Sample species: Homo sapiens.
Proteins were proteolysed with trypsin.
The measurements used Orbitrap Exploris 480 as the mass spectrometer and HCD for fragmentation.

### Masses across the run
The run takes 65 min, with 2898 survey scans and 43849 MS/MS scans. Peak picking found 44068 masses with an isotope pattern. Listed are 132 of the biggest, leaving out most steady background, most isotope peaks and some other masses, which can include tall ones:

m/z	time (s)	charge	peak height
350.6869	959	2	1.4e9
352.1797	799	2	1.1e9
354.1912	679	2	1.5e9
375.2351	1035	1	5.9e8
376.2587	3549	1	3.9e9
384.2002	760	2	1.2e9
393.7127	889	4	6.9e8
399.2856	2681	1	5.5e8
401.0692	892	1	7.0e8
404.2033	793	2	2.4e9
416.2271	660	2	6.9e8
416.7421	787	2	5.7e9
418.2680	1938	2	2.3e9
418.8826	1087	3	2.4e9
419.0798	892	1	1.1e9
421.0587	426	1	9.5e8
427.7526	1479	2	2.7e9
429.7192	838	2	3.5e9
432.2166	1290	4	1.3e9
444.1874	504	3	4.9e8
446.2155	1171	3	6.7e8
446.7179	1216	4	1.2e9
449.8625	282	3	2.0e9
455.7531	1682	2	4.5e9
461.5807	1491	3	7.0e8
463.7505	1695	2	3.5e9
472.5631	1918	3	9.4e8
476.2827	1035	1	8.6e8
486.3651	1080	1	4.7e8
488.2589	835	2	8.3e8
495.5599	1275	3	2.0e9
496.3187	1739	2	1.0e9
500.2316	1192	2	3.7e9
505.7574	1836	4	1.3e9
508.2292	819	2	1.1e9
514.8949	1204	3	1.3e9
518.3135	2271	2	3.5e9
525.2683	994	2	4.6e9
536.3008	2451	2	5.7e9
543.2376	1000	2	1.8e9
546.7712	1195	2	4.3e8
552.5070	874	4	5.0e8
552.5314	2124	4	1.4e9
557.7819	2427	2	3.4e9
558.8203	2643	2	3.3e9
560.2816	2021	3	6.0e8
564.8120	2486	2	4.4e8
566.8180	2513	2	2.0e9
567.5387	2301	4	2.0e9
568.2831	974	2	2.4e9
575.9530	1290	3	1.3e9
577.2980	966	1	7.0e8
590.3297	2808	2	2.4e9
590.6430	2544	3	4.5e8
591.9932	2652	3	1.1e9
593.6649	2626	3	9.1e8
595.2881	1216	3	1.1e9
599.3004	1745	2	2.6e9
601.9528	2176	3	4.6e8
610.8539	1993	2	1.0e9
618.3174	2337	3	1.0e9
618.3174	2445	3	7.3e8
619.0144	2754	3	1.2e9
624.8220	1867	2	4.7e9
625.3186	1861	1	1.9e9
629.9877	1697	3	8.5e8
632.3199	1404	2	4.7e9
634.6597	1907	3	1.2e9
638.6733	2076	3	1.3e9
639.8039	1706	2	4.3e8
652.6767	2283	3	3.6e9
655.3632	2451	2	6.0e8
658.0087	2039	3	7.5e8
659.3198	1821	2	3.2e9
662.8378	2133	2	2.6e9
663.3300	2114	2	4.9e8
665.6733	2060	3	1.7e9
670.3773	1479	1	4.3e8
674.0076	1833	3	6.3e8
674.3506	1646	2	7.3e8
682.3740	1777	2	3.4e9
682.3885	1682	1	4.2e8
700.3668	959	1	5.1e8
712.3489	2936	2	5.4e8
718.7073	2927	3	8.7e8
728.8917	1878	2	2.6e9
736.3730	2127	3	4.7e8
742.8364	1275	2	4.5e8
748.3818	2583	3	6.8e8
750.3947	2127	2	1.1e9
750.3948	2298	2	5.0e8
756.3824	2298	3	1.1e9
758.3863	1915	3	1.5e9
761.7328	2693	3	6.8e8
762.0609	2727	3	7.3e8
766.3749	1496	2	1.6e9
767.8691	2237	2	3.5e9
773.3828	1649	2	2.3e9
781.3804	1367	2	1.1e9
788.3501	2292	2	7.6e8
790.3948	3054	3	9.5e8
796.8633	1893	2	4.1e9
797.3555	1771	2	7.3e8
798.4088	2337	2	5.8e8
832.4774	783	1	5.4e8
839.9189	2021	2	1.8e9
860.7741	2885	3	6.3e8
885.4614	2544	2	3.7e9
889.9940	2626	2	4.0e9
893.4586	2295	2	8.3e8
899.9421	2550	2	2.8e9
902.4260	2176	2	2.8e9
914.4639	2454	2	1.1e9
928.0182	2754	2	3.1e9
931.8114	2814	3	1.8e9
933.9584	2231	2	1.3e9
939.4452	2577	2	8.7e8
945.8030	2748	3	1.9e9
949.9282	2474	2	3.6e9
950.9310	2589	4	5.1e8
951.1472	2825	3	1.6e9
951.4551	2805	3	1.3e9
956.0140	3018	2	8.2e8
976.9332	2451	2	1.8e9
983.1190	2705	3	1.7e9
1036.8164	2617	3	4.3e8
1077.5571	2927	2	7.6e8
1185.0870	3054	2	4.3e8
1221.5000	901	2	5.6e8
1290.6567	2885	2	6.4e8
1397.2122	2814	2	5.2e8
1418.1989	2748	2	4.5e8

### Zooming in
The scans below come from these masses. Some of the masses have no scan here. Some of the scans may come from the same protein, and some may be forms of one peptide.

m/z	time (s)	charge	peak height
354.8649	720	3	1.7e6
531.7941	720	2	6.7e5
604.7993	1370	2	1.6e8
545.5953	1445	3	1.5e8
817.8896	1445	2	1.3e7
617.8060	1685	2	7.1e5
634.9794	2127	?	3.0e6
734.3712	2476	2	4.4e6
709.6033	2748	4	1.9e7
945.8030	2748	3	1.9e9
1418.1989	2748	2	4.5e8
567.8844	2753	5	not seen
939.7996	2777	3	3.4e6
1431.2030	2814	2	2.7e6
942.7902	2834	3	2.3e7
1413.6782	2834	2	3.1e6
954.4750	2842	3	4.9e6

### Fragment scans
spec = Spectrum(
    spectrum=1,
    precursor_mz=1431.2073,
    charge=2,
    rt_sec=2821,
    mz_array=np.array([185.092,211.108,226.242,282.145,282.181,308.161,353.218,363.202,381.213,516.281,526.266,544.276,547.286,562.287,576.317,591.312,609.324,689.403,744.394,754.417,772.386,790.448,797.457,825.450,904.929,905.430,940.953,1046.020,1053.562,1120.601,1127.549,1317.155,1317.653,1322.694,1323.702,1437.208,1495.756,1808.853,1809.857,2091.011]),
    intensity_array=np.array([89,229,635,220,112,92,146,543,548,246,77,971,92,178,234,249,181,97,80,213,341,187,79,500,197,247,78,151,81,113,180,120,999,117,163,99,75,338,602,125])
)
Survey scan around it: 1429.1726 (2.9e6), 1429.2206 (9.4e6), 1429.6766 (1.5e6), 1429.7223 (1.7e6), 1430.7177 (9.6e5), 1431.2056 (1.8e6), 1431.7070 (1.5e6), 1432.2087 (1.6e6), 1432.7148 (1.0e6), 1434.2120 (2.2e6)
Interpreted peaks: 576.317 is y(5), 689.403 is y(6), 790.448 is y(7), 1120.601 is y(11), 1322.694 is y(13), 1808.853 is y(18), 904.929 is y(18)^2, 1317.155 is y(26)^2, 609.324 is b(6), 772.386 is b(7), 1053.562 is b(10), 211.108 is b(2)-H2O, 308.161 is b(3)-H2O, 591.312 is b(6)-H2O, 744.394 is a(7), 282.145 is internal-PPS, 282.181 is internal-PLA, 381.213 is internal-PPSV, 544.276 is internal-PPSVY, 905.430 is y(18)^2 13C, 1323.702 is y(13) 13C, 1809.857 is y(18) 13C
Proposed peptide: [Delta:H(2)C(2)]-TTPPSVYPLAPGC[Carbamidomethyl]GDTTGSSVTLGC[Carbamidomethyl]LVK, toss-up, 40%

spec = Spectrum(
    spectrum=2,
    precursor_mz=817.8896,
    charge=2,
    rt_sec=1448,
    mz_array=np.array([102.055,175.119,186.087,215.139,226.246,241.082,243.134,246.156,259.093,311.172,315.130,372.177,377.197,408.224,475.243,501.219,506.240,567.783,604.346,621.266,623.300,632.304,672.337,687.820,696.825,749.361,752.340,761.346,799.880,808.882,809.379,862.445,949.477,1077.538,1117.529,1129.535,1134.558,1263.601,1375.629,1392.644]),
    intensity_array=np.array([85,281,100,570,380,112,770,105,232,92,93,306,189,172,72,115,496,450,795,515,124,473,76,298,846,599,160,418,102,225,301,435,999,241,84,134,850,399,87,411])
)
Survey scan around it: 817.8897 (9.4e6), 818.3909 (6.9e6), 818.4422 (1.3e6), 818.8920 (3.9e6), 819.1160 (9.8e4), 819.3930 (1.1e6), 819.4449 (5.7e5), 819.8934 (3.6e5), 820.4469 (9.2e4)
Interpreted peaks: 175.119 is y(1), 246.156 is y(2), 377.197 is y(3), 506.240 is y(4), 621.266 is y(5), 749.361 is y(6), 862.445 is y(7), 949.477 is y(8), 475.243 is y(8)^2, 1077.538 is y(9), 1134.558 is y(10), 567.783 is y(10)^2, 1263.601 is y(11), 632.304 is y(11)^2, 1392.644 is y(12), 696.825 is y(12)^2, 761.346 is y(13)^2, 243.134 is b(2), 372.177 is b(3), 501.219 is b(4), 1129.535 is b(10), 1117.529 is y(10)-NH3, 623.300 is y(11)-H2O^2, 1375.629 is y(12)-NH3, 687.820 is y(12)-H2O^2, 752.340 is y(13)-H2O^2, 215.139 is a(2), 808.882 is precursor-H2O^2, 809.379 is precursor-NH3^2, 186.087 is internal-GQ, 241.082 is internal-EE-H2O, 259.093 is internal-EE, 315.130 is internal-EGQ, 102.055 is imm E
Proposed peptide: LEEEGQSLKDEMAR, near certain, 99%
From: Glial fibrillary acidic protein (GFAP, P14136)

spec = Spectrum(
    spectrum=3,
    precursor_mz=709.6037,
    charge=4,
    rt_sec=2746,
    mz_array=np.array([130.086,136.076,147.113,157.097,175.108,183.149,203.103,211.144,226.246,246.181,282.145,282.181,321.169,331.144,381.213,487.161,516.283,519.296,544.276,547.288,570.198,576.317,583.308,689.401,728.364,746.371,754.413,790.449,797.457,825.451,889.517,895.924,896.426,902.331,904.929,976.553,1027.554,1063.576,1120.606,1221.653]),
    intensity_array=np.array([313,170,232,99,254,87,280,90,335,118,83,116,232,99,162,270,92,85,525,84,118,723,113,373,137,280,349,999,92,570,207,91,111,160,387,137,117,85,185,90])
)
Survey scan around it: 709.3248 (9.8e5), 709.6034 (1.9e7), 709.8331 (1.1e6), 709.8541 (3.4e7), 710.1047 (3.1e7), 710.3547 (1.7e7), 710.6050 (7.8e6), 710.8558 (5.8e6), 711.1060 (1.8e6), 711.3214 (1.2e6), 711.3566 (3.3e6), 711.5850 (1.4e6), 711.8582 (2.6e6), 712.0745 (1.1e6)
Interpreted peaks: 147.113 is y(1), 246.181 is y(2), 519.296 is y(4), 576.317 is y(5), 689.401 is y(6), 790.449 is y(7), 889.517 is y(8), 976.553 is y(9), 1063.576 is y(10), 1120.606 is y(11), 1221.653 is y(12), 904.929 is y(18)^2, 203.103 is b(2), 583.308 is b(6), 746.371 is b(7), 1027.554 is b(10), 130.086 is y(1)-NH3, 895.924 is y(18)-H2O^2, 282.145 is b(3)-H2O, 728.364 is b(7)-H2O, 175.108 is a(2), 183.149 is internal-PL-CO, 211.144 is internal-PL, 282.181 is internal-PLA, 331.144 is internal-LGC[Carbamidomethyl], 381.213 is internal-PPSV, 487.161 is internal-PGC[Carbamidomethyl]GD, 544.276 is internal-PPSVY, 136.076 is imm Y, 896.426 is y(18)-H2O^2 13C
Proposed peptide: TTPPSVYPLAPGC[Carbamidomethyl]GDTTGSSVTLGC[Carbamidomethyl]LVK, near certain, 99%

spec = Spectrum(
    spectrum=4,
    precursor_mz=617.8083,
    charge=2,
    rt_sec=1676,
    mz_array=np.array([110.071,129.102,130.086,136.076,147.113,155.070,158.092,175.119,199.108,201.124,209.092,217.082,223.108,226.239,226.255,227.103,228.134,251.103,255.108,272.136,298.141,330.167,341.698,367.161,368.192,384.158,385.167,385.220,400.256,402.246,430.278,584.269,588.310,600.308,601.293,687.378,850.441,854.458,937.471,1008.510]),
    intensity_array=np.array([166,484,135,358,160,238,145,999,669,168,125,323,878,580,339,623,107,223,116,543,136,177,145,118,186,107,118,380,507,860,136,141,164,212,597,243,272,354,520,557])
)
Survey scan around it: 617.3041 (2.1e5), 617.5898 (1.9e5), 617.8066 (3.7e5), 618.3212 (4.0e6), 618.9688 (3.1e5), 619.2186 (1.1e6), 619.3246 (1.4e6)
Interpreted peaks: 175.119 is y(1), 430.278 is y(4), 687.378 is y(6), 850.441 is y(7), 937.471 is y(8), 1008.510 is y(9), 227.103 is b(2), 298.141 is b(3), 385.167 is b(4), 158.092 is y(1)-NH3, 209.092 is b(2)-H2O, 367.161 is b(4)-H2O, 199.108 is a(2), 136.076 is imm Y
Proposed peptide: [Delta:H(2)C(2)]-EAASYQEALAR, likely, 80%
From: Glial fibrillary acidic protein (GFAP, P14136), if the peptide is right

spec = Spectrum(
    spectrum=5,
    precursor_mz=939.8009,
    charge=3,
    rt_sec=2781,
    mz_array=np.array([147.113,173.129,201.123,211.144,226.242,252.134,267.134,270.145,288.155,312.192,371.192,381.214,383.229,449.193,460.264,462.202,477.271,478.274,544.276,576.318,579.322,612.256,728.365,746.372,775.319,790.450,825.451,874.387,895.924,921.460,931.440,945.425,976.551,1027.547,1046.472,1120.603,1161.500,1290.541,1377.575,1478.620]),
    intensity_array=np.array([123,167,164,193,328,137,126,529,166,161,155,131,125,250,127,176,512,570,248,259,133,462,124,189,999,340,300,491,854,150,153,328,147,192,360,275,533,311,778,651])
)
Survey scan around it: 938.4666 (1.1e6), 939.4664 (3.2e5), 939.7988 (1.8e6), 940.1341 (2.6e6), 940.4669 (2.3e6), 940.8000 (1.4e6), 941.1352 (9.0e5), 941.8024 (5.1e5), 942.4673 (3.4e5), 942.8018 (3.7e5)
Interpreted peaks: 147.113 is y(1), 576.318 is y(5), 790.450 is y(7), 976.551 is y(9), 1120.603 is y(11), 895.924 is y(18)^2, 931.440 is y(19)^2, 746.372 is b(7), 1027.547 is b(10), 728.365 is b(7)-H2O, 270.145 is internal-SVT-H2O, 288.155 is internal-SVT, 381.214 is internal-PPSV, 544.276 is internal-PPSVY
Proposed peptide: TTPPSVYPLAPGC[Carbamidomethyl]GDT[Dehydrated]TGSSVTLGC[Carbamidomethyl]LVK, long shot, 15% / TTPPSVYPLAPGC[Carbamidomethyl]GD[Dehydrated]TTGSSVTLGC[Carbamidomethyl]LVK, long shot, 10% / TTPPSVYPLAPGC[Carbamidomethyl]GDTT[Dehydrated]GSSVTLGC[Carbamidomethyl]LVK, long shot, 10%
Same sequence; the site is what is uncertain.

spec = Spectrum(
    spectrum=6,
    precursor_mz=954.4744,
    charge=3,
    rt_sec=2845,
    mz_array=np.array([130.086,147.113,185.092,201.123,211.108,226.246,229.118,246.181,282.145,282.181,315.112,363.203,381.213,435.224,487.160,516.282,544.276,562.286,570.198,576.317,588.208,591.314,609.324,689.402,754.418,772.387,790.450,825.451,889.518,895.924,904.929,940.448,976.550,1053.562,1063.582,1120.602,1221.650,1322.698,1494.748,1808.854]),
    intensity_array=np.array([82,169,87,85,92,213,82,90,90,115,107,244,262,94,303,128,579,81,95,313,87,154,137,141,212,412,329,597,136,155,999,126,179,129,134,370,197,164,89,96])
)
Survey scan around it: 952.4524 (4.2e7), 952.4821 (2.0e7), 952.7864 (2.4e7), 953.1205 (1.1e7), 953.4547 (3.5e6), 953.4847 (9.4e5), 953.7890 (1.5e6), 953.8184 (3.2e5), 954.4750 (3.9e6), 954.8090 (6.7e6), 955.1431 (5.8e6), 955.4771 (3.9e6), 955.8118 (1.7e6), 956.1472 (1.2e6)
Relative to scan 3, the neutral mass is about 26.02 Da heavier. The peaks in common include that scan's y(6), y(7), y(8), y(9), y(10), y(11), y(12) and y(18)^2. Shifted by that mass: scan 3's b(2) to 229.118, b(6) to 609.324, b(7) to 772.387, b(10) to 1053.562.
Interpreted peaks: 147.113 is y(1), 246.181 is y(2), 576.317 is y(5), 689.402 is y(6), 790.450 is y(7), 889.518 is y(8), 976.550 is y(9), 1063.582 is y(10), 1120.602 is y(11), 1221.650 is y(12), 1322.698 is y(13), 1494.748 is y(15), 1808.854 is y(18), 904.929 is y(18)^2, 940.448 is y(19)^2, 229.118 is b(2), 609.324 is b(6), 772.387 is b(7), 1053.562 is b(10), 130.086 is y(1)-NH3, 895.924 is y(18)-H2O^2, 211.108 is b(2)-H2O, 591.314 is b(6)-H2O, 201.123 is a(2), 185.092 is internal-PS, 282.145 is internal-PPS, 282.181 is internal-PLA, 315.112 is internal-PGC[Carbamidomethyl], 381.213 is internal-PPSV, 487.160 is internal-PGC[Carbamidomethyl]GD, 544.276 is internal-PPSVY, 588.208 is internal-PGC[Carbamidomethyl]GDT
Proposed peptide: [Delta:H(2)C(2)]-TTPPSVYPLAPGC[Carbamidomethyl]GDTTGSSVTLGC[Carbamidomethyl]LVK, likely, 75%

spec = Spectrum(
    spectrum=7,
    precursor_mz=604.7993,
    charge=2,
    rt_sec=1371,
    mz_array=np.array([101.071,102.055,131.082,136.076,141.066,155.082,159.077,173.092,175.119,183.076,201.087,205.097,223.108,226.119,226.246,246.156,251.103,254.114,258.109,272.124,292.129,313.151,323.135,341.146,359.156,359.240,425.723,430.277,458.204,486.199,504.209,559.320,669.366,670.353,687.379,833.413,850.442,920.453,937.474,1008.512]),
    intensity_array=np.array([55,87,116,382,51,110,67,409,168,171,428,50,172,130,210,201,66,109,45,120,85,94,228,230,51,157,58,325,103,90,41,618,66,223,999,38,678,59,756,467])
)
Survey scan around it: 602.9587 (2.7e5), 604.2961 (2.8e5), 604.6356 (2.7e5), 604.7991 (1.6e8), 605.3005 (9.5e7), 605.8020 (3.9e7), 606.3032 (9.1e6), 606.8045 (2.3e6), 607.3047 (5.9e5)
Interpreted peaks: 175.119 is y(1), 246.156 is y(2), 359.240 is y(3), 430.277 is y(4), 559.320 is y(5), 687.379 is y(6), 850.442 is y(7), 425.723 is y(7)^2, 937.474 is y(8), 1008.512 is y(9), 201.087 is b(2), 272.124 is b(3), 359.156 is b(4), 669.366 is y(6)-H2O, 670.353 is y(6)-NH3, 833.413 is y(7)-NH3, 920.453 is y(8)-NH3, 183.076 is b(2)-H2O, 254.114 is b(3)-H2O, 341.146 is b(4)-H2O, 504.209 is b(5)-H2O, 102.055 is a(1), 173.092 is a(2), 131.082 is internal-AS-CO, 141.066 is internal-AS-H2O, 159.077 is internal-AS, 223.108 is internal-SY-CO, 251.103 is internal-SY, 258.109 is internal-QE, 292.129 is internal-YQ, 101.071 is imm Q, 136.076 is imm Y
Proposed peptide: EAASYQEALAR, near certain, 99%
From: Glial fibrillary acidic protein (GFAP, P14136)

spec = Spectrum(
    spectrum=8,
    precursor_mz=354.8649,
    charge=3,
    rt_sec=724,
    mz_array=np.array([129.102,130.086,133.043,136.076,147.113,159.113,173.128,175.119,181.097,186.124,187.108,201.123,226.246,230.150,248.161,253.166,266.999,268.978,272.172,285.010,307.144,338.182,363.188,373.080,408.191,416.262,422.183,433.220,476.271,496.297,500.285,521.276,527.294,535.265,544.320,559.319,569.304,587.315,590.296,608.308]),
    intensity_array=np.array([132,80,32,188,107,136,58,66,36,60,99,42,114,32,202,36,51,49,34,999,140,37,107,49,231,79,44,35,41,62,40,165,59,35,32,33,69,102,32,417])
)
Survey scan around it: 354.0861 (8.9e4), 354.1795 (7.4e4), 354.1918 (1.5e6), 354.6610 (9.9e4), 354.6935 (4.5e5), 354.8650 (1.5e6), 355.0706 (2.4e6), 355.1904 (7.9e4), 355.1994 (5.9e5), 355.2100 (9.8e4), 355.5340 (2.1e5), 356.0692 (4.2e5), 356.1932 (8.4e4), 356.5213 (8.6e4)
Interpreted peaks: 147.113 is y(1), 248.161 is y(2), 363.188 is y(3), 476.271 is y(4), 500.285 is b(4), 587.315 is b(5), 129.102 is y(1)-H2O, 130.086 is y(1)-NH3, 230.150 is y(2)-H2O, 253.166 is b(2)-NH3, 569.304 is b(5)-H2O, 559.319 is a(5)
Proposed peptide: IRETSLDTK, near certain, 99%
From: Glial fibrillary acidic protein (GFAP, P14136)

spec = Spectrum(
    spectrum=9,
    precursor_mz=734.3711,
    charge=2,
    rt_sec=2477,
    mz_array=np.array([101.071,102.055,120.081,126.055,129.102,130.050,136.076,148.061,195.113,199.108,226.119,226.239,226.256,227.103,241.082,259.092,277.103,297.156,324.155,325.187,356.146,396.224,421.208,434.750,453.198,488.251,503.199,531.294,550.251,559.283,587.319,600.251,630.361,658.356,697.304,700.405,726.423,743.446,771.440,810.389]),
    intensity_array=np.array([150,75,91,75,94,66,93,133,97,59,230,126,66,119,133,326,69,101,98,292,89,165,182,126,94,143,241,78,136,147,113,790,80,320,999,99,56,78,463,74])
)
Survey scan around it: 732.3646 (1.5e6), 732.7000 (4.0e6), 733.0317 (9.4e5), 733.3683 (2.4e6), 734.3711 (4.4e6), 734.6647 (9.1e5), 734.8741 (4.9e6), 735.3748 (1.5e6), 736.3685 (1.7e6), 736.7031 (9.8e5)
Interpreted peaks: 148.061 is y(1), 277.103 is y(2), 503.199 is y(4), 600.251 is y(5), 697.304 is y(6), 810.389 is y(7), 297.156 is b(3), 396.224 is b(4), 559.283 is b(5), 658.356 is b(6), 771.440 is b(7), 130.050 is y(1)-H2O, 259.092 is y(2)-H2O, 531.294 is a(5), 630.361 is a(6), 743.446 is a(7), 195.113 is internal-PP, 199.108 is internal-PE-CO, 226.119 is internal-PQ, 227.103 is internal-PE, 324.155 is internal-PPE, 325.187 is internal-PQV, 356.146 is internal-PEE, 421.208 is internal-PPPE, 453.198 is internal-PPEE, 488.251 is internal-PQVY, 550.251 is internal-PPPEE, 587.319 is internal-PQVYV, 700.405 is internal-PQVYVL, 101.071 is imm Q, 102.055 is imm E, 136.076 is imm Y
Proposed peptide: APQVYVLPPPEEE, near certain, 99%

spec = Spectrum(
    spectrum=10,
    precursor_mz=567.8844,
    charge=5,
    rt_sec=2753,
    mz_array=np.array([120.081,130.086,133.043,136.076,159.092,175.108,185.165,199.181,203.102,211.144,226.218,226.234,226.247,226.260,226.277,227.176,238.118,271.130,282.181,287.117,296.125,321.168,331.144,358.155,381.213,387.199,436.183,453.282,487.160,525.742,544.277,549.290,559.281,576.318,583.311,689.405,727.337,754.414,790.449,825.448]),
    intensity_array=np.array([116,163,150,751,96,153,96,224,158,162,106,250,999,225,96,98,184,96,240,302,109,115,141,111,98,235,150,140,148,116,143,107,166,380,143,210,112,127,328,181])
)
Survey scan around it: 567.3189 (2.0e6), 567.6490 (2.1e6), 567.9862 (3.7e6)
Same neutral mass as scan 3, at another charge and at about the same time. Recurring here: that scan's b(2), b(6), y(5), y(6) and y(7).
Interpreted peaks: 576.318 is y(5), 689.405 is y(6), 790.449 is y(7), 203.102 is b(2), 583.311 is b(6), 130.086 is y(1)-NH3, 559.281 is y(5)-NH3, 175.108 is a(2), 282.181 is internal-PLA, 331.144 is internal-LGC[Carbamidomethyl], 381.213 is internal-PPSV, 487.160 is internal-PGC[Carbamidomethyl]GD, 544.277 is internal-PPSVY, 133.043 is imm C(cam), 136.076 is imm Y
Proposed peptide: TTPPSVYPLAPGC[Carbamidomethyl]GDTTGSSVTLGC[Carbamidomethyl]LVK, toss-up, 60%

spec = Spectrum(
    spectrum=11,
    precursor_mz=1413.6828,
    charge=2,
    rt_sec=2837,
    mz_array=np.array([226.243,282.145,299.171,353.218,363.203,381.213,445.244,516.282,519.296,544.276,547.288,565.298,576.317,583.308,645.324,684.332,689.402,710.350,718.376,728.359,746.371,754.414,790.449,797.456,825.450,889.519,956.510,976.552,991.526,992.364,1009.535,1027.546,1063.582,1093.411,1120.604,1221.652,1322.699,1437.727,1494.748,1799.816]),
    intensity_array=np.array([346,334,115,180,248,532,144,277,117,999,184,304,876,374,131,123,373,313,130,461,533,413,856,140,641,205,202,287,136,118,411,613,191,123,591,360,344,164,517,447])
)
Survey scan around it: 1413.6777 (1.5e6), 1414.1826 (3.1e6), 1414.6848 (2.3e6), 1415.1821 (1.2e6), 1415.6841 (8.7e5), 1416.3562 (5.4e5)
Compared with scan 3, the neutral mass is about 9.03 Da lighter. The peaks in common include scan 3's y(5), y(6), y(7), y(8), y(9), y(10), y(11) and y(12).
Interpreted peaks: 519.296 is y(4), 576.317 is y(5), 689.402 is y(6), 790.449 is y(7), 889.519 is y(8), 976.552 is y(9), 1063.582 is y(10), 1120.604 is y(11), 1221.652 is y(12), 1322.699 is y(13), 1437.727 is y(14), 1494.748 is y(15), 1799.816 is y(18), 583.308 is b(6), 746.371 is b(7), 956.510 is b(9), 1027.546 is b(10), 282.145 is b(3)-H2O, 565.298 is b(6)-H2O, 728.359 is b(7)-H2O, 1009.535 is b(10)-H2O, 718.376 is a(7), 381.213 is internal-PPSV, 445.244 is internal-YPLA, 544.276 is internal-PPSVY
Proposed peptide: TTPPSVYPLAPGC[Trioxidation]GDTTGSSVTLGC[Carbamidomethyl]LVK, very likely, 85%

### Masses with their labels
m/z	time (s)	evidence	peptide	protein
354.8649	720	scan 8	IRETSLDTK	GFAP
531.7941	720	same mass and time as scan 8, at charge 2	IRETSLDTK	GFAP
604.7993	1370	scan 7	EAASYQEALAR	GFAP
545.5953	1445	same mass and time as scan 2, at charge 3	LEEEGQSLKDEMAR	GFAP
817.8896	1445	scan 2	LEEEGQSLKDEMAR	GFAP
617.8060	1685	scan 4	[Delta:H(2)C(2)]-EAASYQEALAR (uncertain)	GFAP, if the peptide is right
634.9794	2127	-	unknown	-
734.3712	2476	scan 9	APQVYVLPPPEEE	-
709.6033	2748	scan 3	TTPPSVYPLAPGC[Carbamidomethyl]GDTTGSSVTLGC[Carbamidomethyl]LVK	-
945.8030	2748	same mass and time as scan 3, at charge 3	TTPPSVYPLAPGC[Carbamidomethyl]GDTTGSSVTLGC[Carbamidomethyl]LVK	-
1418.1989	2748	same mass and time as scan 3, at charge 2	TTPPSVYPLAPGC[Carbamidomethyl]GDTTGSSVTLGC[Carbamidomethyl]LVK	-
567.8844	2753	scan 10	TTPPSVYPLAPGC[Carbamidomethyl]GDTTGSSVTLGC[Carbamidomethyl]LVK (uncertain)	-
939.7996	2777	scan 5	TTPPSVYPLAPGC[Carbamidomethyl]GDT[Dehydrated]TGSSVTLGC[Carbamidomethyl]LVK (only a guess)	-
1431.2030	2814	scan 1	[Delta:H(2)C(2)]-TTPPSVYPLAPGC[Carbamidomethyl]GDTTGSSVTLGC[Carbamidomethyl]LVK (only a guess)	-
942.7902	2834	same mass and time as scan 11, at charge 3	TTPPSVYPLAPGC[Trioxidation]GDTTGSSVTLGC[Carbamidomethyl]LVK	-
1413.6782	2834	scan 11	TTPPSVYPLAPGC[Trioxidation]GDTTGSSVTLGC[Carbamidomethyl]LVK	-
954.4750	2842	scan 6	[Delta:H(2)C(2)]-TTPPSVYPLAPGC[Carbamidomethyl]GDTTGSSVTLGC[Carbamidomethyl]LVK (uncertain)	-

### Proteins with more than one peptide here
- Scans 2, 7 and 8: 3 peptides of Glial fibrillary acidic protein (GFAP, P14136). These scans cover residues 320-344 and 389-397 of its 432 residues. Scan 4 may belong here too.